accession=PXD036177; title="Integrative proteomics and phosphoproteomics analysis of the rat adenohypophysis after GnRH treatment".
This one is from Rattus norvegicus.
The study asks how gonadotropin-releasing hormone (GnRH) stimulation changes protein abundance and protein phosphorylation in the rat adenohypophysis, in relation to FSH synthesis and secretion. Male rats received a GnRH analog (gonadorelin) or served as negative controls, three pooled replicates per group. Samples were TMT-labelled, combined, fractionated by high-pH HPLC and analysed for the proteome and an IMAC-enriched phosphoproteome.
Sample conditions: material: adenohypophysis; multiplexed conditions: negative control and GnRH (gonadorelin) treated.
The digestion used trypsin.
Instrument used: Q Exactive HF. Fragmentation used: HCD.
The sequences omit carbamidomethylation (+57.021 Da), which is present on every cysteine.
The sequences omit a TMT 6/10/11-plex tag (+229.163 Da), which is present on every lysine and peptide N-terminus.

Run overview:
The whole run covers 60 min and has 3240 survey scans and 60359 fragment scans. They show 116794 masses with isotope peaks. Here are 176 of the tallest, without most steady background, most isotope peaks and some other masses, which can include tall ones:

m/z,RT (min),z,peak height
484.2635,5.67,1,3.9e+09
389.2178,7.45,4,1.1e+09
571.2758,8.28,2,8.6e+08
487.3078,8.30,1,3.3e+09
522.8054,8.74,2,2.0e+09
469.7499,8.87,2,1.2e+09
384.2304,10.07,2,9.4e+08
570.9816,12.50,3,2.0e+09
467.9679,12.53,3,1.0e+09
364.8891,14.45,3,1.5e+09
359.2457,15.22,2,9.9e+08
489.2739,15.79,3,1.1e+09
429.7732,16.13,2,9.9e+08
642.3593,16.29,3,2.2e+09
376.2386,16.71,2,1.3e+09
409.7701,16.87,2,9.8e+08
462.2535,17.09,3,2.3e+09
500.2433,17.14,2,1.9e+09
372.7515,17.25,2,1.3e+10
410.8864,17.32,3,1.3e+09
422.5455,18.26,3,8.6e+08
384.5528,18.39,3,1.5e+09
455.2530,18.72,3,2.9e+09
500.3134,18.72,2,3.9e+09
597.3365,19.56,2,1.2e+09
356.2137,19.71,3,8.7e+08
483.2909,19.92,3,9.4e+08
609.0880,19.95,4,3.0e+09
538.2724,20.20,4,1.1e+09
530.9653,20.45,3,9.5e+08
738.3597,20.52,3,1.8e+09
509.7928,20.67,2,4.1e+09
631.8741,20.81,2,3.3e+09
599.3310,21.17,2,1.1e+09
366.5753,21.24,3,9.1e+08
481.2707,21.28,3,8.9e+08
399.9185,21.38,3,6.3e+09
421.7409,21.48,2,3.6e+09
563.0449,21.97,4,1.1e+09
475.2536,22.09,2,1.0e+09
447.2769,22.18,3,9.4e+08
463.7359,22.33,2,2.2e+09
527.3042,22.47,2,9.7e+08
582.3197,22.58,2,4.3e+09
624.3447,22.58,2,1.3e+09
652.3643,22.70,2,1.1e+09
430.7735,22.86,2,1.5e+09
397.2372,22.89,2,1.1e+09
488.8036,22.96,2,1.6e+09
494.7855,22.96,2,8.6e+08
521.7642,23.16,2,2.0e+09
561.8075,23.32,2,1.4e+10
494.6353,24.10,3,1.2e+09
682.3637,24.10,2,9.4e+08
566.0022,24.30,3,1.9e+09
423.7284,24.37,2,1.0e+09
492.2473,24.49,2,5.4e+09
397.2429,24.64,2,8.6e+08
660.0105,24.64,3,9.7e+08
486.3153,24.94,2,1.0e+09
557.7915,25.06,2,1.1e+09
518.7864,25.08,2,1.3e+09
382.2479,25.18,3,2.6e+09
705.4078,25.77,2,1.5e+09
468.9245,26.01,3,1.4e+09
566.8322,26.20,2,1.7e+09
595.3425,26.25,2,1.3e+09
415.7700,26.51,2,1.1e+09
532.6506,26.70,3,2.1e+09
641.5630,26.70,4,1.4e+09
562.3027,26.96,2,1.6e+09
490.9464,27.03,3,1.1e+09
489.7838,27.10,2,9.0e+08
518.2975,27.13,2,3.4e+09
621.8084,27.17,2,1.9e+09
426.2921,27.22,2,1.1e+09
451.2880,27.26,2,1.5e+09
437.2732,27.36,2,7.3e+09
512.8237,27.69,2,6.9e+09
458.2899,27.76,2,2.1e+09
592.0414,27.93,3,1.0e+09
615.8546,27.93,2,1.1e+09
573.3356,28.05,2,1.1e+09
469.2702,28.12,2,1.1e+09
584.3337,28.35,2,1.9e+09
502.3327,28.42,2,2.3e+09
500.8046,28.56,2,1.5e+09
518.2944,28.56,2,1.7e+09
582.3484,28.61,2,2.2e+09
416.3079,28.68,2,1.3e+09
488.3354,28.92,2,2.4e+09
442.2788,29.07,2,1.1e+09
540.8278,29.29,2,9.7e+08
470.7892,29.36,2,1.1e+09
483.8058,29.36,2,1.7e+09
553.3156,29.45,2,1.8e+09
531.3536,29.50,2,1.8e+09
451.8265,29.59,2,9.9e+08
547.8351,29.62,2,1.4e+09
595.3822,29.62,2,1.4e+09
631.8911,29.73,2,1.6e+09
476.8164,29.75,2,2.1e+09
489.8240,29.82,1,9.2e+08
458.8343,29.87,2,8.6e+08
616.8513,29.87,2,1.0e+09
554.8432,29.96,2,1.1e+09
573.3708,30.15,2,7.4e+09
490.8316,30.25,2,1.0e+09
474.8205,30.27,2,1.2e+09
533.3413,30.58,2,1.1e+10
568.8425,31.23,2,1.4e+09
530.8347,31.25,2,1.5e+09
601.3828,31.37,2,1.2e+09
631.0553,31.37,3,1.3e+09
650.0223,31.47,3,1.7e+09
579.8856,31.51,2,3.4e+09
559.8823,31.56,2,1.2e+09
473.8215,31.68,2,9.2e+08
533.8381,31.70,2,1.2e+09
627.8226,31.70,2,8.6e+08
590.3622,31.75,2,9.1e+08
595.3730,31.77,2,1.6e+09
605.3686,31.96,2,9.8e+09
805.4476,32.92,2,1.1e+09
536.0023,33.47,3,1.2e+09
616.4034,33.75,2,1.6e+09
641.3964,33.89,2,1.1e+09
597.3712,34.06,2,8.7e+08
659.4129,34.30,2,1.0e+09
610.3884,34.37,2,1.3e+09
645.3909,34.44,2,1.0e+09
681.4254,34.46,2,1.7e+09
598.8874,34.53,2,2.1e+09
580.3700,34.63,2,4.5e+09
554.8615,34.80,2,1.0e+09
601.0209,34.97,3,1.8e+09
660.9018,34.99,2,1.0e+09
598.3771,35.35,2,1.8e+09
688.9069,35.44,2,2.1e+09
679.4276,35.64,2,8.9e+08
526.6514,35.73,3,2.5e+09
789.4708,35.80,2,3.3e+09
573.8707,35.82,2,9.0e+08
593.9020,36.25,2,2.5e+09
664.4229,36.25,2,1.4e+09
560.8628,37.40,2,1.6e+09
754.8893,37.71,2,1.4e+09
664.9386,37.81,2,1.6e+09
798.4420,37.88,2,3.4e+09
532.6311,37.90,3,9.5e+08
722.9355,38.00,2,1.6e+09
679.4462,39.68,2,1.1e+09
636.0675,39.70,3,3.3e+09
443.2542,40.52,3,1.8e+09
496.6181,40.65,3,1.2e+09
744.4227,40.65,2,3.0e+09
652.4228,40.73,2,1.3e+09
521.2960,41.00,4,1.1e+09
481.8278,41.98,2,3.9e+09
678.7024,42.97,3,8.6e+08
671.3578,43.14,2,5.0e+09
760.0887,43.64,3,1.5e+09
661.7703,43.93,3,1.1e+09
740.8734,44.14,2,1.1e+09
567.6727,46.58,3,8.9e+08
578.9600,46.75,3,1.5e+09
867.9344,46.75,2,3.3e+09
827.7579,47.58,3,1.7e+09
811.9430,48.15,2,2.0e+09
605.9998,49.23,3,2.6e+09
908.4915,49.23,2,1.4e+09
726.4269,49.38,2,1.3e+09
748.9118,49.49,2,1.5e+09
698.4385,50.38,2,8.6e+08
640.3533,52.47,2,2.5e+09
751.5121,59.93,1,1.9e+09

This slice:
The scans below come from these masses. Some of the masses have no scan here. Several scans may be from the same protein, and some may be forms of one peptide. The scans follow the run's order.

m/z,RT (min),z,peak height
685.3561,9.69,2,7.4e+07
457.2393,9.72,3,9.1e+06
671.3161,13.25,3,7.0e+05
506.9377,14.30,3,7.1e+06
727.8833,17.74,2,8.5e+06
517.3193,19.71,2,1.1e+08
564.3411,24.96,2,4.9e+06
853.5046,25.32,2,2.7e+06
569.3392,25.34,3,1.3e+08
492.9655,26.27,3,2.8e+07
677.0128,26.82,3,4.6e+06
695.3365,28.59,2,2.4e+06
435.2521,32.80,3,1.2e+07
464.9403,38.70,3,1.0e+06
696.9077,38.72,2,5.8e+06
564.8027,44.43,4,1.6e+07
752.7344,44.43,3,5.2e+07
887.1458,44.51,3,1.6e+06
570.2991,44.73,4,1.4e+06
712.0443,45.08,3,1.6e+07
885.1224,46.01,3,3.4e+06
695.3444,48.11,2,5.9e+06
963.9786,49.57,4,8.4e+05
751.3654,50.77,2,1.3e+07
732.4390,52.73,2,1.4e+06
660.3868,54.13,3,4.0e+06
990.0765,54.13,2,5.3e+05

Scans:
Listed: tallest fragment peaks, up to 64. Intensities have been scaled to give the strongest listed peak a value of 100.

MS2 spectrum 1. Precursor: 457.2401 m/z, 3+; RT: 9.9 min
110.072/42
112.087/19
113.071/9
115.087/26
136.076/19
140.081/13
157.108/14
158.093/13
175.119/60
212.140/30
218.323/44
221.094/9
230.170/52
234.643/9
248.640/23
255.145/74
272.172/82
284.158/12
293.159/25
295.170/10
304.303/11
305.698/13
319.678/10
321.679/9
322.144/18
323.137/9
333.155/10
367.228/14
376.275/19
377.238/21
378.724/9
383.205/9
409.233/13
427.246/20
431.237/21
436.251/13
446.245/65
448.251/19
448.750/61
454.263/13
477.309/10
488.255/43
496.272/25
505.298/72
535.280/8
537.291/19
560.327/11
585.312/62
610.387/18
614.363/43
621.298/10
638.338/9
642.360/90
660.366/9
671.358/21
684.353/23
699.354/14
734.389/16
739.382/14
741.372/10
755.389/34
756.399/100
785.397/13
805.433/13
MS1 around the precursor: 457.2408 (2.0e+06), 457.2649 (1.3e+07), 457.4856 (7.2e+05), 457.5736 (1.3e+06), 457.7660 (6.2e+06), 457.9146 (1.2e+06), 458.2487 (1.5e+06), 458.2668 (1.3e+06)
Best hit: SEPQNPGGAAGR
Assignment confidence: 99%
Lower-ranked matches: none
Protein: small monomeric GTPase (Rab5b, F7F3T1)
Ions assigned: 175.119 = y1, 431.237 = y5, 488.255 = y6, 585.312 = y7, 293.159 = y7^2, 699.354 = y8, 446.245 = b2, 671.358 = b4, 785.397 = b5, 157.108 = y1-H2O, 158.093 = y1-NH3, 112.087 = imm(R-NH3), 230.170 = intact tag

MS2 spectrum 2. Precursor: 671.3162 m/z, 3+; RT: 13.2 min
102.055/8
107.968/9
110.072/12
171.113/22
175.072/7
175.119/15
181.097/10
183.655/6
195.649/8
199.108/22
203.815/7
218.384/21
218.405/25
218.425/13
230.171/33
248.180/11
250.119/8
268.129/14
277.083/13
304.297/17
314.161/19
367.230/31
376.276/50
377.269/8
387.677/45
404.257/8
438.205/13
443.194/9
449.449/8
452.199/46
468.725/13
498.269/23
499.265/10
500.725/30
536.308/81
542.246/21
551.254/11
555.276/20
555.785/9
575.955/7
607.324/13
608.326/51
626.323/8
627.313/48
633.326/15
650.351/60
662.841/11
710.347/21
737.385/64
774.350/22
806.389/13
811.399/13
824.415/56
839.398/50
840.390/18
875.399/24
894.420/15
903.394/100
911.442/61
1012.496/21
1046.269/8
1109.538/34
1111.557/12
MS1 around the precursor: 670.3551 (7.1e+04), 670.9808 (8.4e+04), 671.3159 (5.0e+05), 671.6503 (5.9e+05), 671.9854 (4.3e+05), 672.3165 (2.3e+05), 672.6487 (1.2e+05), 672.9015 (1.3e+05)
Best hit: HMEM(ox)EPTSSSNCK
Assignment confidence: 99%
Lower-ranked matches: none
Protein: CWF19 like cell cycle control factor 2 (Cwf19l2, A0ABK0M071)
Ions assigned: 376.276 = y1, 536.308 = y2, 650.351 = y3, 737.385 = y4, 824.415 = y5, 911.442 = y6, 1012.496 = y7, 1109.538 = y8, 555.276 = y8^2, 367.230 = b1, 498.269 = b2, 627.313 = b3, 314.161 = b3^2, 774.350 = b4, 387.677 = b4^2, 903.394 = b5, 452.199 = b5^2, 500.725 = b6^2, 551.254 = b7^2, 633.326 = y3-NH3, 894.420 = y6-NH3, 710.347 = b4-CH4SO, 839.398 = b5-CH4SO, 443.194 = b5-H2O^2, 542.246 = b7-H2O^2, 875.399 = a5, 171.113 = int(PT-CO), 175.072 = int(SS), 181.097 = int(PT-H2O), 199.108 = int(PT), 277.083 = int(EM(ox)), 102.055 = imm(E), 110.072 = imm(H), 230.171 = intact tag

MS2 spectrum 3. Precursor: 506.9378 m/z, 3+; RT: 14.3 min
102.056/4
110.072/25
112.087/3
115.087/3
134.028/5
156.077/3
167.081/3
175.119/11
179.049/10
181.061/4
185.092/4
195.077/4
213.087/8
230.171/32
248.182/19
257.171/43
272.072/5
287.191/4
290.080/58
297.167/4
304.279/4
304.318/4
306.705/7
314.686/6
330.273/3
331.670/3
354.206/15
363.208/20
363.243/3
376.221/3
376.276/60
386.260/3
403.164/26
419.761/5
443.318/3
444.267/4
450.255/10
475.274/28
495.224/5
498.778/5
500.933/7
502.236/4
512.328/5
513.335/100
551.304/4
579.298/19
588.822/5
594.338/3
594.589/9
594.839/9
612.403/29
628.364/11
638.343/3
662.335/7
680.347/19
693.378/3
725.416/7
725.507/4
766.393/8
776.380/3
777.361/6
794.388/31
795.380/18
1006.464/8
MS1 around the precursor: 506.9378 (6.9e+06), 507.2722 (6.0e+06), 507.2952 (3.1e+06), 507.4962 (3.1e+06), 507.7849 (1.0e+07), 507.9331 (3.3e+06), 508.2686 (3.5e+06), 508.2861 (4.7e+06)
Best hit: GYETNPN(deam)HK
Assignment confidence: 99%
Lower-ranked matches: none
Protein: SAFB-like transcription modulator (Sltm, A0A0G2K904)
Ions assigned: 376.276 = y1, 513.335 = y2, 257.171 = y2^2, 628.364 = y3, 314.686 = y3^2, 725.416 = y4, 363.208 = y4^2, 287.191 = b1, 450.255 = b2, 579.298 = b3, 680.347 = b4, 794.388 = b5, 1006.464 = b7, 662.335 = b4-H2O, 776.380 = b5-H2O, 777.361 = b5-NH3, 551.304 = a3, 766.393 = a5, 500.933 = p-H2O^3, 185.092 = int(PN(deam)-CO), 213.087 = int(PN(deam)), 102.056 = imm(E), 110.072 = imm(H), 230.171 = intact tag

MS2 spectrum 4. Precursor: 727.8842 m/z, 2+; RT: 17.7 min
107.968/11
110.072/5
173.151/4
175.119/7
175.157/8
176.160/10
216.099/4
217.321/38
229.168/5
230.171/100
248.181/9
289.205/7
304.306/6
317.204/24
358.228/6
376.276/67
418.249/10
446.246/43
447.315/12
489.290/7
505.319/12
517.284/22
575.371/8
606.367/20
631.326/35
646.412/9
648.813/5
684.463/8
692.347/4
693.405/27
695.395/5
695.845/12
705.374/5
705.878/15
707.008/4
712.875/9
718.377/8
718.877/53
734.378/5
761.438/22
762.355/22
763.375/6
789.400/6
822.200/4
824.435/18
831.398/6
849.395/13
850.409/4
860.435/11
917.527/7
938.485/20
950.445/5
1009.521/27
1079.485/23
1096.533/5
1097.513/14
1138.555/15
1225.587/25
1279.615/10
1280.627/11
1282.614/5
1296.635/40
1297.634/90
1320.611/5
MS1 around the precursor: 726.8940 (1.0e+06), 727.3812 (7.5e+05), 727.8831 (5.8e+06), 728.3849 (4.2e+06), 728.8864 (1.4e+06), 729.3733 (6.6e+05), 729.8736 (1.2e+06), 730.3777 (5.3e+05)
Best hit: SEANMSTEK
Assignment confidence: 99%
Lower-ranked matches: none
Protein: SAFB-like transcription modulator (Sltm, A0A0G2K904)
Ions assigned: 376.276 = y1, 505.319 = y2, 606.367 = y3, 693.405 = y4, 824.435 = y5, 938.485 = y6, 1009.521 = y7, 1138.555 = y8, 317.204 = b1, 446.246 = b2, 517.284 = b3, 631.326 = b4, 762.355 = b5, 849.395 = b6, 950.445 = b7, 1079.485 = b8, 831.398 = b6-H2O, 289.205 = a1, 418.249 = a2, 489.290 = a3, 718.877 = p-H2O^2, 230.171 = intact tag

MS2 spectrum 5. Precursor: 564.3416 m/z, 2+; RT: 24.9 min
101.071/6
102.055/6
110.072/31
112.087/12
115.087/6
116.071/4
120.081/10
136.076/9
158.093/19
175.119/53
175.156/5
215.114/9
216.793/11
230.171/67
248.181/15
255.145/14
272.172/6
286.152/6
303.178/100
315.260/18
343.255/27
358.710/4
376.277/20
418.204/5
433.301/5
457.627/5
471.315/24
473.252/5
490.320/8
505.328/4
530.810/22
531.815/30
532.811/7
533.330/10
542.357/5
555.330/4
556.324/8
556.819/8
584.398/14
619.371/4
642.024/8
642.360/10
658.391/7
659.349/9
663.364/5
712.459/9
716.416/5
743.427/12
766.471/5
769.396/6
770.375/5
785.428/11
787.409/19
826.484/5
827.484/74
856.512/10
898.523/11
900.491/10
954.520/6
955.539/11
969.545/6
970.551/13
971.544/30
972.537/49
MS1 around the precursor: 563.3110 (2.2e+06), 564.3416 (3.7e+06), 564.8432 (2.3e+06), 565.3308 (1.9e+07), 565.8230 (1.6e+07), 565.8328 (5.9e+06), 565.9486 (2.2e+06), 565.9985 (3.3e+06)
Best hit: IQASNLPR
Assignment confidence: 99%
Lower-ranked matches: none
Protein: Guanylate binding protein family member 6 (Abcg3, A0A8I6A0D0)
Ions assigned: 175.119 = y1, 272.172 = y2, 785.428 = y7, 343.255 = b1, 471.315 = b2, 542.357 = b3, 743.427 = b5, 856.512 = b6, 158.093 = y1-NH3, 255.145 = y2-NH3, 315.260 = a1, 101.071 = imm(Q), 112.087 = imm(R-NH3), 230.171 = intact tag

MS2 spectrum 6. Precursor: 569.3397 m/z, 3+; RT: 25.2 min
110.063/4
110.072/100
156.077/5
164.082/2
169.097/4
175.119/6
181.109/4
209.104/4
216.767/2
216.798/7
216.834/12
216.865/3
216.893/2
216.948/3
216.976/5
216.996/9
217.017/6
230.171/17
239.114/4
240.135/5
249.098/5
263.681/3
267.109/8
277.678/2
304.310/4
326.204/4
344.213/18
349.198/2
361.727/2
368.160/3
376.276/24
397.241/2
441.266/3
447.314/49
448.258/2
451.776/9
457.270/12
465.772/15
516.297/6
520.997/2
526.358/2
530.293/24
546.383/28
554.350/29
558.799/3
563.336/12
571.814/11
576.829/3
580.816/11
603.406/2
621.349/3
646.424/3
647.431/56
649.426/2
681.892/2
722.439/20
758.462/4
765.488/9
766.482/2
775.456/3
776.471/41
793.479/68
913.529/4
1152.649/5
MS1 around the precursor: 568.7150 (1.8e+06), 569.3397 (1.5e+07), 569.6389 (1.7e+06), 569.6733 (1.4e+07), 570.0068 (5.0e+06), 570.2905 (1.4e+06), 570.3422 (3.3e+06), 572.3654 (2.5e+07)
Best hit: NPLPAAHETVAK
Assignment confidence: 99%
Lower-ranked matches: none
Protein: Hemopexin (Hpx, P20059)
Ions assigned: 376.276 = y1, 447.314 = y2, 546.383 = y3, 647.431 = y4, 776.471 = y5, 913.529 = y6, 457.270 = y6^2, 1152.649 = y9, 576.829 = y9^2, 681.892 = y11^2, 344.213 = b1, 441.266 = b2, 554.350 = b3, 722.439 = b5, 793.479 = b6, 465.772 = b7^2, 530.293 = b8^2, 580.816 = b9^2, 758.462 = y5-H2O, 448.258 = y6-H2O^2, 571.814 = b9-H2O^2, 621.349 = b10-H2O^2, 526.358 = a3, 563.336 = p-H2O^3, 169.097 = int(PA), 181.109 = int(AH-CO), 209.104 = int(AH), 239.114 = int(HE-CO), 240.135 = int(PAA), 249.098 = int(HE-H2O), 267.109 = int(HE), 368.160 = int(HET), 110.072 = imm(H), 230.171 = intact tag

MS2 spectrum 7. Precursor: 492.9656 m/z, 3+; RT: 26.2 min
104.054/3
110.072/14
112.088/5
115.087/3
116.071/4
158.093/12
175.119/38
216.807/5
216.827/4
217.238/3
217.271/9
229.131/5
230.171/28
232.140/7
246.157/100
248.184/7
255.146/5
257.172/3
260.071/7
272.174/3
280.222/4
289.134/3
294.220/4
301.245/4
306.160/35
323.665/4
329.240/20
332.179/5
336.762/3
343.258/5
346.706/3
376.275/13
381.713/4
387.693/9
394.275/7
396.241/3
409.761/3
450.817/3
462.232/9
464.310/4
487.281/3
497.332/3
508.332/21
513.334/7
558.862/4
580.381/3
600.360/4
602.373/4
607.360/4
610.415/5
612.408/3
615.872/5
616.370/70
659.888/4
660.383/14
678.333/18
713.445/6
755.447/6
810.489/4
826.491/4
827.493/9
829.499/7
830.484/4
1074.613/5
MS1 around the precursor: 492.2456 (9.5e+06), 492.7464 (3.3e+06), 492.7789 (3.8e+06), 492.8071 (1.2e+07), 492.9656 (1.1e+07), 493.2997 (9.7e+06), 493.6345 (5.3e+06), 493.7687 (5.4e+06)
Best hit: KLSLDTDAR
Assignment confidence: 99%
Lower-ranked matches: none
Protein: SAFB-like transcription modulator (Sltm, A0A0G2K904)
Ions assigned: 175.119 = y1, 246.157 = y2, 462.232 = y4, 289.134 = y5^2, 294.220 = b1^2, 394.275 = b3^2, 450.817 = b4^2, 508.332 = b5^2, 558.862 = b6^2, 616.370 = b7^2, 158.093 = y1-NH3, 229.131 = y2-NH3, 607.360 = b7-H2O^2, 112.088 = imm(R-NH3), 230.171 = intact tag

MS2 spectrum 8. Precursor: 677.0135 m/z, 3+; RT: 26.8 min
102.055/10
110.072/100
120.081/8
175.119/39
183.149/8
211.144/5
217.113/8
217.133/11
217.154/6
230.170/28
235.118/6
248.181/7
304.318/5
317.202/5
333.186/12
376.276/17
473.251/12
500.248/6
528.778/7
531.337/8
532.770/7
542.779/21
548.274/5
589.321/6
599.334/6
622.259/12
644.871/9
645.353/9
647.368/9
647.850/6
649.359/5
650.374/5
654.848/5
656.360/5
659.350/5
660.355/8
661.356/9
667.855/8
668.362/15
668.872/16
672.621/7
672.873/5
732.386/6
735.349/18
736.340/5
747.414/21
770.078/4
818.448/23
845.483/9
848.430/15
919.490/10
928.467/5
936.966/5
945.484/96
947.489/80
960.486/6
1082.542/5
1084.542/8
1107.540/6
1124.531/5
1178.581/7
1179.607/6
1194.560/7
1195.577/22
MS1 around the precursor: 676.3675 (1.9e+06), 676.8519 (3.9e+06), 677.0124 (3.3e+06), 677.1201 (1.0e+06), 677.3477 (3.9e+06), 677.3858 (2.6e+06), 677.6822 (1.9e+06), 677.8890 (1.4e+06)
Best hit: TTVSEAEHPLLCEGTR
Assignment confidence: 99%
Lower-ranked matches: none
Protein: Zinc finger, SWIM-type containing 8 (Zswim8, A0A8I6B124)
Ions assigned: 175.119 = y1, 333.186 = y3, 622.259 = y5, 735.349 = y6, 848.430 = y7, 945.484 = y8, 473.251 = y8^2, 1082.542 = y9, 531.337 = b3, 747.414 = b5, 818.448 = b6, 947.489 = b7, 1084.542 = b8, 542.779 = b8^2, 647.850 = b10^2, 928.467 = y8-NH3, 532.770 = y9-H2O^2, 1194.560 = y10-NH3, 919.490 = a7, 183.149 = int(PL-CO), 211.144 = int(PL), 235.118 = int(HP), 102.055 = imm(E), 110.072 = imm(H), 230.170 = intact tag

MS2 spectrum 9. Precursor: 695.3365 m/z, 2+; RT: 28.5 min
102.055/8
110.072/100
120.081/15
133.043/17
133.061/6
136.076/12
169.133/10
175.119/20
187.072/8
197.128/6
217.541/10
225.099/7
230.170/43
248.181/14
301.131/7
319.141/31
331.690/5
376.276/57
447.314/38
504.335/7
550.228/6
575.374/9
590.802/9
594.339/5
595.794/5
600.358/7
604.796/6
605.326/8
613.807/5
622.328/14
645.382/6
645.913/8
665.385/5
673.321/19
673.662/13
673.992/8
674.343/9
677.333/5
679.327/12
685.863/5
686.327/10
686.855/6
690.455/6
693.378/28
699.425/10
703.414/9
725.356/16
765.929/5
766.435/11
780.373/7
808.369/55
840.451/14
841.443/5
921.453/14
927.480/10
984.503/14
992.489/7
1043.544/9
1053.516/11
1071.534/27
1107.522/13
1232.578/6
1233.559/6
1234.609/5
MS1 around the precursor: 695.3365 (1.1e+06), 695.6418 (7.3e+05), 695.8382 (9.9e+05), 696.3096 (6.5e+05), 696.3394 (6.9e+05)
Best hit: GATYAFSGSHY
Assignment confidence: 99%
Lower-ranked matches: none
Protein: Hemopexin (Hpx, P20059)
Ions assigned: 319.141 = y2, 550.228 = y5, 693.378 = b5, 840.451 = b6, 927.480 = b7, 984.503 = b8, 1071.534 = b9, 604.796 = b10^2, 301.131 = y2-H2O, 1053.516 = b9-H2O, 595.794 = b10-H2O^2, 665.385 = a5, 1043.544 = a9, 686.327 = p-H2O^2, 110.072 = imm(H), 120.081 = imm(F), 136.076 = imm(Y), 230.170 = intact tag

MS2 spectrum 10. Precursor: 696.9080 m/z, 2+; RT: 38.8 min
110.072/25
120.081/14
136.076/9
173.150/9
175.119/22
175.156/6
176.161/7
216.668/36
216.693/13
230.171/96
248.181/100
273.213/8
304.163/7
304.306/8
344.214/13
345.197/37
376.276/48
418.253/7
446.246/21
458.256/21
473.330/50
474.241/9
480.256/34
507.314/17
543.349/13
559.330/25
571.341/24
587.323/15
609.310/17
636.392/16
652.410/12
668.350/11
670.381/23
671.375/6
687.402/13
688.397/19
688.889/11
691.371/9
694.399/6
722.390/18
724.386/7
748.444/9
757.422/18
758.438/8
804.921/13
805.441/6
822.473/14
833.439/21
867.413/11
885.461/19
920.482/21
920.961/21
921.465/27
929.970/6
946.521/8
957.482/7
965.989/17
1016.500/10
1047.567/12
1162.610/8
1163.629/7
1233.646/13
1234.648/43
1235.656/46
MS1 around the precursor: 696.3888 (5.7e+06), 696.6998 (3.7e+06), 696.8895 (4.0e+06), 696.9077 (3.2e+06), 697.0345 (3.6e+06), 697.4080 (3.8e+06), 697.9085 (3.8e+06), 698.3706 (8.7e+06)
Best hit: NNIWYPK
Assignment confidence: 99%
Lower-ranked matches: none
Protein: P2X purinoceptor 4 (P2rx4, P51577)
Ions assigned: 376.276 = y1, 473.330 = y2, 636.392 = y3, 822.473 = y4, 344.214 = b1, 458.256 = b2, 571.341 = b3, 757.422 = b4, 920.482 = b5, 805.441 = y4-NH3, 543.349 = a3, 688.397 = p-NH3^2, 136.076 = imm(Y), 230.171 = intact tag

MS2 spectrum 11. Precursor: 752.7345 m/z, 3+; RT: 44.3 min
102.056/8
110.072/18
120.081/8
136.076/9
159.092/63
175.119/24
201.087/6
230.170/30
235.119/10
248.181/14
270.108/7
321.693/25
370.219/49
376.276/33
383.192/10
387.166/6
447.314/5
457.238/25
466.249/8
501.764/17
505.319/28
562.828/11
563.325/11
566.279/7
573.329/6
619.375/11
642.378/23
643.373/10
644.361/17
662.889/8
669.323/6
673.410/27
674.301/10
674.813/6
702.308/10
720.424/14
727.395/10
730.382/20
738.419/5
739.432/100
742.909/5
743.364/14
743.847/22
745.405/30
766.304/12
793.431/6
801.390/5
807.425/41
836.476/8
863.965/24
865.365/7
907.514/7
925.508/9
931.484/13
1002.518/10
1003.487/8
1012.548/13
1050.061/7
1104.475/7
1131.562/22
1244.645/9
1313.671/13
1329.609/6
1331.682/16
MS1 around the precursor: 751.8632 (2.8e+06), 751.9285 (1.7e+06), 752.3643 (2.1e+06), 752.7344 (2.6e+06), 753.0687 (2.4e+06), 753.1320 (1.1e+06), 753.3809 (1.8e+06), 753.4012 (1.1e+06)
Best hit: SGAQATWAELSWPHEK
Assignment confidence: 99%
Lower-ranked matches: none
Protein: Hemopexin (Hpx, P20059)
Ions assigned: 376.276 = y1, 505.319 = y2, 642.378 = y3, 321.693 = y3^2, 739.432 = y4, 370.219 = y4^2, 925.508 = y5, 1012.548 = y6, 644.361 = b5, 745.405 = b6, 931.484 = b7, 1002.518 = b8, 1131.562 = b9, 1244.645 = b10, 1331.682 = b11, 727.395 = b6-H2O, 1313.671 = b11-H2O, 201.087 = int(AE), 235.119 = int(PH), 387.166 = int(WAE), 102.056 = imm(E), 110.072 = imm(H), 159.092 = imm(W), 230.170 = intact tag

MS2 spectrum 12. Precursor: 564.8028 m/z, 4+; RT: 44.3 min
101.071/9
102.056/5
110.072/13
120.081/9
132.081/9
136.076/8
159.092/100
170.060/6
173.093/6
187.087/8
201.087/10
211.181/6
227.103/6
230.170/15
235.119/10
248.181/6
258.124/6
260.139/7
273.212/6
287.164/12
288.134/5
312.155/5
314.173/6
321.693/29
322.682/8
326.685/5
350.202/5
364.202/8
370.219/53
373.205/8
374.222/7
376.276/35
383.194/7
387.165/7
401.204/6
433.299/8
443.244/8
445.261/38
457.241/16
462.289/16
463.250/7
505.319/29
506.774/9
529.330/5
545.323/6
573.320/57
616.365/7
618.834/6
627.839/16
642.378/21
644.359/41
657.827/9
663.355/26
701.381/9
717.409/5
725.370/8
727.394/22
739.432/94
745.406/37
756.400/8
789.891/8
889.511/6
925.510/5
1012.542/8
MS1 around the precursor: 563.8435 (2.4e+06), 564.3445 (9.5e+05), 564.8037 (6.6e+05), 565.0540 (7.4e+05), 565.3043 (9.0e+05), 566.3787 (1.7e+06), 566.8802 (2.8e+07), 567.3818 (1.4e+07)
The same neutral mass as scan 11, in a different charge state and at about the same time. Recurring here: scan 11's y1, y2, y3, y3^2, y4, y4^2, y5 and y6.
Best hit: SGAQATWAELSWPHEK
Assignment confidence: 99%
Lower-ranked matches: none
Protein: Hemopexin (Hpx, P20059)
Ions assigned: 376.276 = y1, 505.319 = y2, 642.378 = y3, 321.693 = y3^2, 739.432 = y4, 370.219 = y4^2, 925.510 = y5, 1012.542 = y6, 506.774 = y6^2, 627.839 = y8^2, 663.355 = y9^2, 756.400 = y10^2, 374.222 = b2, 445.261 = b3, 573.320 = b4, 644.359 = b5, 745.406 = b6, 618.834 = y8-H2O^2, 727.394 = b6-H2O, 545.323 = a4, 616.365 = a5, 717.409 = a6, 173.093 = int(AT), 201.087 = int(AE), 235.119 = int(PH), 258.124 = int(WA), 260.139 = int(TW-CO), 288.134 = int(TW), 314.173 = int(AEL), 387.165 = int(WAE), 401.204 = int(AELS), 101.071 = imm(Q), 102.056 = imm(E), 110.072 = imm(H), 159.092 = imm(W), 230.170 = intact tag

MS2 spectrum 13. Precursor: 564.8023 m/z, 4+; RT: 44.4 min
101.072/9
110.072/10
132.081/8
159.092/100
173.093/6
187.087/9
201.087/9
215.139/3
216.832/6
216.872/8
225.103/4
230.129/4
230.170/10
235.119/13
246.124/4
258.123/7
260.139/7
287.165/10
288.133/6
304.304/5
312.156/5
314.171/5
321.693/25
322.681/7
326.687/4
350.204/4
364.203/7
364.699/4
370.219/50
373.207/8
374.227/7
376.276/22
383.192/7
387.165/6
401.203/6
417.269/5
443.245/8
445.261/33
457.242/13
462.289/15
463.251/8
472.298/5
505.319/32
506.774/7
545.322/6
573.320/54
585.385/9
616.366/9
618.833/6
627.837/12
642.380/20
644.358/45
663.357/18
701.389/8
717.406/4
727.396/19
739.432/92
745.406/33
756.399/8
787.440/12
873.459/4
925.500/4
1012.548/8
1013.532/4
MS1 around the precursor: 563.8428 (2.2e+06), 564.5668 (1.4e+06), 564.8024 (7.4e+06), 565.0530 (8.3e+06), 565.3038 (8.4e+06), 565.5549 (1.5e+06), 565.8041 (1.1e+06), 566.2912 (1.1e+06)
Same neutral mass as scan 11, in a different charge state and at about the same time. Recurring here: that scan's b6, y1, y2, y3, y3^2, y4, y4^2 and y6.
Best hit: SGAQATWAELSWPHEK
Assignment confidence: 99%
Lower-ranked matches: none
Protein: Hemopexin (Hpx, P20059)
Ions assigned: 376.276 = y1, 505.319 = y2, 642.380 = y3, 321.693 = y3^2, 739.432 = y4, 370.219 = y4^2, 1012.548 = y6, 506.774 = y6^2, 627.837 = y8^2, 663.357 = y9^2, 756.399 = y10^2, 374.227 = b2, 445.261 = b3, 573.320 = b4, 644.358 = b5, 745.406 = b6, 618.833 = y8-H2O^2, 727.396 = b6-H2O, 417.269 = a3, 545.322 = a4, 616.366 = a5, 717.406 = a6, 173.093 = int(AT), 201.087 = int(AE), 230.129 = int(WA-CO), 235.119 = int(PH), 258.123 = int(WA), 260.139 = int(TW-CO), 288.133 = int(TW), 314.171 = int(AEL), 387.165 = int(WAE), 401.203 = int(AELS), 101.072 = imm(Q), 110.072 = imm(H), 159.092 = imm(W), 230.170 = intact tag

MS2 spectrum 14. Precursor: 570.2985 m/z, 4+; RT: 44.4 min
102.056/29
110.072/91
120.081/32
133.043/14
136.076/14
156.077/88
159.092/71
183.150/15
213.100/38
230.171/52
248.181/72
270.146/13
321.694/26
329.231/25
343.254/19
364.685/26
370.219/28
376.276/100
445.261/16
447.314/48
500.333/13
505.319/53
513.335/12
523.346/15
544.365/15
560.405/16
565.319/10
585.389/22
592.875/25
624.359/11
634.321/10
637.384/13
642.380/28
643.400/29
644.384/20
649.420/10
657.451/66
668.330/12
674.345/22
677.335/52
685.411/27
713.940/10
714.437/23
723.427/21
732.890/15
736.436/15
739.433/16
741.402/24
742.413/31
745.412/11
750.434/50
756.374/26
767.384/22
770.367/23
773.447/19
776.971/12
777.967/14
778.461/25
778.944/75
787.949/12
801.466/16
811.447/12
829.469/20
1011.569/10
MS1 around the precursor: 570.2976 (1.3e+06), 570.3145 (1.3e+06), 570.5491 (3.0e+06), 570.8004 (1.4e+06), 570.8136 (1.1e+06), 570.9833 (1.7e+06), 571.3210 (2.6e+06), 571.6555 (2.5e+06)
Best hit: SGAQATWAELSWPHEK and a sodium ion in place of a proton (+21.982 Da), position not fixed by the fragments
Assignment confidence: 40%
Lower-ranked matches: none
Protein: Hemopexin (Hpx, P20059), if the peptide is right
Ions assigned: 376.276 = y1, 505.319 = y2, 642.380 = y3, 321.694 = y3^2, 739.433 = y4, 370.219 = y4^2, 674.345 = y9^2, 767.384 = y10^2, 445.261 = b3, 745.412 = b6, 624.359 = y3-H2O, 102.056 = imm(E), 110.072 = imm(H), 159.092 = imm(W), 230.171 = intact tag

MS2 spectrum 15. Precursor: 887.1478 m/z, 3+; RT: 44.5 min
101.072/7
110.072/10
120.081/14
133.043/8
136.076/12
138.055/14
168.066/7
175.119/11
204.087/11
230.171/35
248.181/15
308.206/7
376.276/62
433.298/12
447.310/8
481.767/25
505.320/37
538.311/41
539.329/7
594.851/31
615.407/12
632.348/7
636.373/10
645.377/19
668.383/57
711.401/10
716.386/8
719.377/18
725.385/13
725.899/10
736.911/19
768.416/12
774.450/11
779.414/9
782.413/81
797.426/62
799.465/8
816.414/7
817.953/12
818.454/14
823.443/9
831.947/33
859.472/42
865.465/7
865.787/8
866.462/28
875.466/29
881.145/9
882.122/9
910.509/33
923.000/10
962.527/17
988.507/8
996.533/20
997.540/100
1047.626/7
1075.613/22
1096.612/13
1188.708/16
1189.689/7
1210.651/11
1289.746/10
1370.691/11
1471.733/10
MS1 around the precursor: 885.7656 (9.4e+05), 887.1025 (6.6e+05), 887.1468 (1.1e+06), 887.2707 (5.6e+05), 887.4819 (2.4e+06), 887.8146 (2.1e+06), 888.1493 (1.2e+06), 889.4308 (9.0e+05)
Best hit: RVENAYILTCNVSLEYEK
Assignment confidence: 99%
Lower-ranked matches: none
Protein: T-complex protein 1 subunit zeta (Cct6a, F7ELS2)
Ions assigned: 376.276 = y1, 505.320 = y2, 668.383 = y3, 797.426 = y4, 910.509 = y5, 997.540 = y6, 1096.612 = y7, 1210.651 = y8, 1370.691 = y9, 1471.733 = y10, 799.465 = b5, 962.527 = b6, 481.767 = b6^2, 1075.613 = b7, 538.311 = b7^2, 1188.708 = b8, 594.851 = b8^2, 1289.746 = b9, 645.377 = b9^2, 725.385 = b10^2, 782.413 = b11^2, 831.947 = b12^2, 875.466 = b13^2, 996.533 = b15^2, 779.414 = y4-H2O, 711.401 = b4-NH3, 636.373 = b9-H2O^2, 716.386 = b10-H2O^2, 866.462 = b13-H2O^2, 923.000 = b14-H2O^2, 881.145 = p-H2O^3, 133.043 = imm(C(cam)), 136.076 = imm(Y), 230.171 = intact tag

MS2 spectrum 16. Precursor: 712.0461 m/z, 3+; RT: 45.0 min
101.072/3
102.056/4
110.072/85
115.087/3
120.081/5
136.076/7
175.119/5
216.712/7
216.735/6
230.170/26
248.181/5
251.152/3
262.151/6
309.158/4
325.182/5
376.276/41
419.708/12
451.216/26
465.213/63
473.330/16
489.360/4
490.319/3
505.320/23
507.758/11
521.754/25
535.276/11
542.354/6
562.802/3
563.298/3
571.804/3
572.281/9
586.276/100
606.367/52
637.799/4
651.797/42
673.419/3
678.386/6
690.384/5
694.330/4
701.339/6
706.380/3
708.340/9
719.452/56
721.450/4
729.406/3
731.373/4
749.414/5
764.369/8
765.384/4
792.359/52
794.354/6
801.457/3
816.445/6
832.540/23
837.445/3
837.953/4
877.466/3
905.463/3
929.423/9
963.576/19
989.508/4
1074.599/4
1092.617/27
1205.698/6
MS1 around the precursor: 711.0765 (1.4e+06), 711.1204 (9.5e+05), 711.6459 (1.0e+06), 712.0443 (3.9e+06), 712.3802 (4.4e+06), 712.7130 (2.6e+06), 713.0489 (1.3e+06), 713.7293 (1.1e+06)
Best hit: MSSPCHIEMILTEK
Assignment confidence: 99%
Lower-ranked matches: none
Protein: Large ribosomal subunit protein uL22 (Rpl17, P24049)
Ions assigned: 376.276 = y1, 505.320 = y2, 606.367 = y3, 719.452 = y4, 832.540 = y5, 963.576 = y6, 1092.617 = y7, 1205.698 = y8, 535.276 = b3, 792.359 = b5, 929.423 = b6, 465.213 = b6^2, 521.754 = b7^2, 586.276 = b8^2, 651.797 = b9^2, 708.340 = b10^2, 1074.599 = y7-H2O, 764.369 = a5, 251.152 = int(HI), 102.056 = imm(E), 110.072 = imm(H), 230.170 = intact tag

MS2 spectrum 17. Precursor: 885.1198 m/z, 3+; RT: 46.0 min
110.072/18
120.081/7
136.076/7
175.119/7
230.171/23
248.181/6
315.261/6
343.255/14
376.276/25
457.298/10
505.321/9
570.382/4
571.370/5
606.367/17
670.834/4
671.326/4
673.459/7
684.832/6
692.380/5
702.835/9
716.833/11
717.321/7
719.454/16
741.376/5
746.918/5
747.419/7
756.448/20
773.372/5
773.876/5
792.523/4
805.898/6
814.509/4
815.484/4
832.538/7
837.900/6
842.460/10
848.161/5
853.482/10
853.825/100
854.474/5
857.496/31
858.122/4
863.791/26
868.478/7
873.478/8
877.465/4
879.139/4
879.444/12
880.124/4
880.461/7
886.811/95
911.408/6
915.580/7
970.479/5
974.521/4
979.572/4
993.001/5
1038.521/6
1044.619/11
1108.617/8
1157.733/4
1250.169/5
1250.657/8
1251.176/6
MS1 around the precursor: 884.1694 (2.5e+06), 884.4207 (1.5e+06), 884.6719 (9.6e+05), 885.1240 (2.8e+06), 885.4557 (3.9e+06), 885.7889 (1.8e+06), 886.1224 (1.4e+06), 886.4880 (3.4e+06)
Compared with scan 16, this peptide measures about 519.22 Da heavier. The peaks in common include that scan's y1, y2, y3, y4 and y5. Moved by the same mass, divided by the ion's charge: that scan's b9^2 to 911.408 (b13^2 here).
Best hit: INPYM(ox)SSPCHIEM(ox)ILTEK
Assignment confidence: 99%
Lower-ranked matches: none
Protein: Large ribosomal subunit protein uL22 (Rpl17, P24049)
Ions assigned: 376.276 = y1, 505.321 = y2, 606.367 = y3, 719.454 = y4, 832.538 = y5, 979.572 = y6, 1108.617 = y7, 343.255 = b1, 457.298 = b2, 1038.521 = b7, 716.833 = b10^2, 773.372 = b11^2, 837.900 = b12^2, 911.408 = b13^2, 1044.619 = y7-CH4SO, 974.521 = b7-CH4SO, 315.261 = a1, 863.791 = p-CH4SO^3, 879.444 = p-NH3^3, 110.072 = imm(H), 136.076 = imm(Y), 230.171 = intact tag, 773.876 = b11^2 isotope

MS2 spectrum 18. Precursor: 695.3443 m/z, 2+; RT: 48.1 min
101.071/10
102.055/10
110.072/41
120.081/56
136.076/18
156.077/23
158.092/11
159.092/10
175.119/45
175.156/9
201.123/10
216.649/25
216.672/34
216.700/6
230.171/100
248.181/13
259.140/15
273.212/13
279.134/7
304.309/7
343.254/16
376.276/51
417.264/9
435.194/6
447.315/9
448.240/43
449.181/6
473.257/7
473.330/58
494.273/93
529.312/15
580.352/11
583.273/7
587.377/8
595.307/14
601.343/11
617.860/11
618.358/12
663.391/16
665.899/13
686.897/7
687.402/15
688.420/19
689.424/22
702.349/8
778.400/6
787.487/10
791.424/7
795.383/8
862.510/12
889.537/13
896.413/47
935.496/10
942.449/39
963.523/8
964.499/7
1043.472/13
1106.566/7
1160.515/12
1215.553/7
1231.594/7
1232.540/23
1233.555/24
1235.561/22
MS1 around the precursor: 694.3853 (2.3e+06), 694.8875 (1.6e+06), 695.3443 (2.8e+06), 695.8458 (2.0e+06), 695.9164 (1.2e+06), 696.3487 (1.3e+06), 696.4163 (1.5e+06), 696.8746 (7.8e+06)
Best hit: W(diox)FWDFATR
Assignment confidence: 90%
Lower-ranked matches: none
Protein: Hemopexin (Hpx, P20059)
Ions assigned: 175.119 = y1, 494.273 = y4, 795.383 = y6, 942.449 = y7, 448.240 = b1, 595.307 = b2, 896.413 = b4, 1043.472 = b5, 1215.553 = b7, 158.092 = y1-NH3, 259.140 = y2-NH3, 449.181 = int(FWD), 120.081 = imm(F), 159.092 = imm(W), 230.171 = intact tag

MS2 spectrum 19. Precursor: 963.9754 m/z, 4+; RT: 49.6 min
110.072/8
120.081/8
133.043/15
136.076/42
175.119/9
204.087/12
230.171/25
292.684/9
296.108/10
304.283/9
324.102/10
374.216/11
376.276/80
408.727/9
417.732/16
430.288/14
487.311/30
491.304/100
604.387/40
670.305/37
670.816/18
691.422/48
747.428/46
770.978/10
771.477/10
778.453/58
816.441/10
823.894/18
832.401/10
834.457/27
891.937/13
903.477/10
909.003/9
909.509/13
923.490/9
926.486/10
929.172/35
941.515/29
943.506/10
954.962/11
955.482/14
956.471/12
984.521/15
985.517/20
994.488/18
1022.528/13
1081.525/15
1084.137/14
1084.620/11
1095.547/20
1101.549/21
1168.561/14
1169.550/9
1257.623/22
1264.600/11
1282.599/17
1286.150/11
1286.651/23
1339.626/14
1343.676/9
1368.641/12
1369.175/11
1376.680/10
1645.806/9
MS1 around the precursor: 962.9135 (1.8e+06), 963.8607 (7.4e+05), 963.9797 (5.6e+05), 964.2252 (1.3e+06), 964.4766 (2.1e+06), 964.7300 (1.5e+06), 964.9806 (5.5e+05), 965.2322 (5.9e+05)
Best hit: SLGPYSCSSNGPNLFFIHGPNLYCYSSIDK
Assignment confidence: 99%
Lower-ranked matches: none
Protein: Hemopexin (Hpx, P20059)
Ions assigned: 376.276 = y1, 491.304 = y2, 604.387 = y3, 691.422 = y4, 778.453 = y5, 941.515 = y6, 1101.549 = y7, 1264.600 = y8, 1645.806 = y12, 891.937 = y13^2, 1095.547 = y16^2, 1257.623 = y19^2, 1286.150 = y20^2, 430.288 = b2, 487.311 = b3, 747.428 = b5, 834.457 = b6, 994.488 = b7, 1081.525 = b8, 1168.561 = b9, 1282.599 = b10, 1339.626 = b11, 1376.680 = b23^2, 923.490 = y6-H2O, 816.441 = b6-H2O, 1286.651 = b22-NH3^2, 296.108 = int(YC-CO), 324.102 = int(YC), 110.072 = imm(H), 120.081 = imm(F), 133.043 = imm(C(cam)), 136.076 = imm(Y), 230.171 = intact tag

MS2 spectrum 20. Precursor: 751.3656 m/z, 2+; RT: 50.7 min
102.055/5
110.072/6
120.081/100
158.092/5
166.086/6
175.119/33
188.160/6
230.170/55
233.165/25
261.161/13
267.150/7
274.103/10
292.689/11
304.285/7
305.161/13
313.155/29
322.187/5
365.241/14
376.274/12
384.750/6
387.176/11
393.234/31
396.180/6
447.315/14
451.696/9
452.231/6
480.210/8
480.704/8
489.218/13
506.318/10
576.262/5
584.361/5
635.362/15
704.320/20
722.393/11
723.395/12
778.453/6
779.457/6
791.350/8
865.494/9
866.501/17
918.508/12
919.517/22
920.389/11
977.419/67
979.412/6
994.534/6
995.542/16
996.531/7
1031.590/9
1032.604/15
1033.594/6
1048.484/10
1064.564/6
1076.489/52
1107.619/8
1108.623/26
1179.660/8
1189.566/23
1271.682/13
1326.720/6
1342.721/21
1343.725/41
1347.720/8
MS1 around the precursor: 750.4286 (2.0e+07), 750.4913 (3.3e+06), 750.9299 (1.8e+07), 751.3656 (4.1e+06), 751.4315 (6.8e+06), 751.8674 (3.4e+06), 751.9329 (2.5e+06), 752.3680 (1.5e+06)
Best hit: GECQSEGVLFF
Assignment confidence: 99%
Lower-ranked matches: none
Protein: Hemopexin (Hpx, P20059)
Ions assigned: 166.086 = y1, 313.155 = y2, 576.262 = b3, 704.320 = b4, 791.350 = b5, 920.389 = b6, 977.419 = b7, 1076.489 = b8, 1189.566 = b9, 1048.484 = a8, 274.103 = int(SEG), 102.055 = imm(E), 120.081 = imm(F), 230.170 = intact tag

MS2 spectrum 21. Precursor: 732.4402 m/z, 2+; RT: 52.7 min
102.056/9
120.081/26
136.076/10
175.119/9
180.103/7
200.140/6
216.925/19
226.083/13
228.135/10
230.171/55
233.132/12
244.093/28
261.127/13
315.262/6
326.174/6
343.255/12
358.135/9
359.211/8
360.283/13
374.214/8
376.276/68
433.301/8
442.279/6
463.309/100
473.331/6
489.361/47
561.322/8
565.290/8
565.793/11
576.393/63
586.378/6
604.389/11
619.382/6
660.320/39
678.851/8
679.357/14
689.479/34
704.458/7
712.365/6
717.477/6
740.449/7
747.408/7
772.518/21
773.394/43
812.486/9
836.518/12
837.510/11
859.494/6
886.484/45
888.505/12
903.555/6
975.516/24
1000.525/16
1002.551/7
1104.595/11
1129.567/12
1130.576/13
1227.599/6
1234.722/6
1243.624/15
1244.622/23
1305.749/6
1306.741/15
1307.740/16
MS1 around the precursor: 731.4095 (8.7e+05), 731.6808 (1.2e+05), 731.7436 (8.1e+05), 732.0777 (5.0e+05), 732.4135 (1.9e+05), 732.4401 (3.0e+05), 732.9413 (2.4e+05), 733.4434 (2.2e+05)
Best hit: LW(diox)WLDLK
Assignment confidence: 90%
Lower-ranked matches: none
Protein: Hemopexin (Hpx, P20059)
Ions assigned: 376.276 = y1, 489.361 = y2, 604.389 = y3, 717.477 = y4, 903.555 = y5, 343.255 = b1, 561.322 = b2, 747.408 = b3, 975.516 = b5, 586.378 = y3-H2O, 1104.595 = y6-NH3, 315.262 = a1, 230.171 = intact tag

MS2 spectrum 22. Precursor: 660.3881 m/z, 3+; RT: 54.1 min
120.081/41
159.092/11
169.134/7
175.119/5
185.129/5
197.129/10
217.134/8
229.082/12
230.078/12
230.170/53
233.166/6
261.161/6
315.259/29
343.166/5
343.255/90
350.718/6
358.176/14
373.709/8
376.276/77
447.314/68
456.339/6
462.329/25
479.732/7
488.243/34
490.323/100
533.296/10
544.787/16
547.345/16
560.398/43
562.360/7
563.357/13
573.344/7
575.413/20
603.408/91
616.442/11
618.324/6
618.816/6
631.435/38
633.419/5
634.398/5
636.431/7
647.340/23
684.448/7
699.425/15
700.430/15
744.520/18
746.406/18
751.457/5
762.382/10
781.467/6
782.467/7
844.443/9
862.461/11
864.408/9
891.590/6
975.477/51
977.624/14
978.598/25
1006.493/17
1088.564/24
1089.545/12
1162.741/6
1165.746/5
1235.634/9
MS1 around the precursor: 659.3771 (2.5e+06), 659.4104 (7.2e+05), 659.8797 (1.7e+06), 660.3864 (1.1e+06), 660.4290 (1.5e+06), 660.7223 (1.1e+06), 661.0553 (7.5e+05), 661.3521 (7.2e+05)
Best hit: TAMNVNDLFLAIAK
Assignment confidence: 99%
Lower-ranked matches: none
Protein: small monomeric GTPase (Rab5b, F7F3T1)
Ions assigned: 376.276 = y1, 447.314 = y2, 560.398 = y3, 631.435 = y4, 744.520 = y5, 891.590 = y6, 533.296 = b3, 647.340 = b4, 746.406 = b5, 975.477 = b7, 1088.564 = b8, 1235.634 = b9, 120.081 = imm(F), 230.170 = intact tag

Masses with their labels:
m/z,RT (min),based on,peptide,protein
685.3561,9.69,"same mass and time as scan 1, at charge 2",SEPQNPGGAAGR,Rab5b
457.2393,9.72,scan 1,SEPQNPGGAAGR,Rab5b
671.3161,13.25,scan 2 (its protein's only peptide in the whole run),HMEM(ox)EPTSSSNCK,Cwf19l2 (rests on one peptide)
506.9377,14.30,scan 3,GYETNPN(deam)HK,Sltm
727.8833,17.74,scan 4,SEANMSTEK,Sltm
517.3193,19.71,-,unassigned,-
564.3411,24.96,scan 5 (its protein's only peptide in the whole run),IQASNLPR,Abcg3 (rests on one peptide)
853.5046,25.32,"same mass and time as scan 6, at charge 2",NPLPAAHETVAK,Hpx
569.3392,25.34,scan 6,NPLPAAHETVAK,Hpx
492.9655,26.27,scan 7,KLSLDTDAR,Sltm
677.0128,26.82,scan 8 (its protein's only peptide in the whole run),TTVSEAEHPLLCEGTR,Zswim8 (rests on one peptide)
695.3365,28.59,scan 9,GATYAFSGSHY,Hpx
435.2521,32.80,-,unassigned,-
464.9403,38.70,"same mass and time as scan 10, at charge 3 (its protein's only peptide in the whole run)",NNIWYPK,P2rx4 (rests on one peptide)
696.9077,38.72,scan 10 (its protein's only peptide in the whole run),NNIWYPK,P2rx4 (rests on one peptide)
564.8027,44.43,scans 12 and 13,SGAQATWAELSWPHEK,Hpx
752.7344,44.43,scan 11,SGAQATWAELSWPHEK,Hpx
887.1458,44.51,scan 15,RVENAYILTCNVSLEYEK,Cct6a
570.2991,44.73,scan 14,"SGAQATWAELSWPHEK plus a sodium ion in place of a proton (+21.982 Da), site not determined (only a guess)","Hpx, if the peptide is right"
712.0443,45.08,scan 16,MSSPCHIEMILTEK,Rpl17
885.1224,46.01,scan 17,INPYM(ox)SSPCHIEM(ox)ILTEK,Rpl17
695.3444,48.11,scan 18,W(diox)FWDFATR,Hpx
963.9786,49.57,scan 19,SLGPYSCSSNGPNLFFIHGPNLYCYSSIDK,Hpx
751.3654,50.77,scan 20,GECQSEGVLFF,Hpx
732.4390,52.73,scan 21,LW(diox)WLDLK,Hpx
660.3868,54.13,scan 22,TAMNVNDLFLAIAK,Rab5b
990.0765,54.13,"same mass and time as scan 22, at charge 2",TAMNVNDLFLAIAK,Rab5b

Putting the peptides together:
- Scans 1 and 22: 2 peptides of small monomeric GTPase (Rab5b, F7F3T1). These scans cover residues 166-179 and 184-195 of its 215 residues.
- Scans 3, 4 and 7: 3 peptides of SAFB-like transcription modulator (Sltm, A0A0G2K904). These scans cover residues 298-306, 747-755 and 885-893 of its 1034 residues.
- Scans 6, 9, 11, 12, 13, 18, 19, 20 and 21: 7 peptides of Hemopexin (Hpx, P20059). These scans cover residues 24-35, 151-161, 167-174, 270-280, 378-400 and 410-439 of its 460 residues. Scan 14 may belong here too.
- Scans 16 and 17: 2 peptides of Large ribosomal subunit protein uL22 (Rpl17, P24049). These scans cover residues 136-153 of its 184 residues.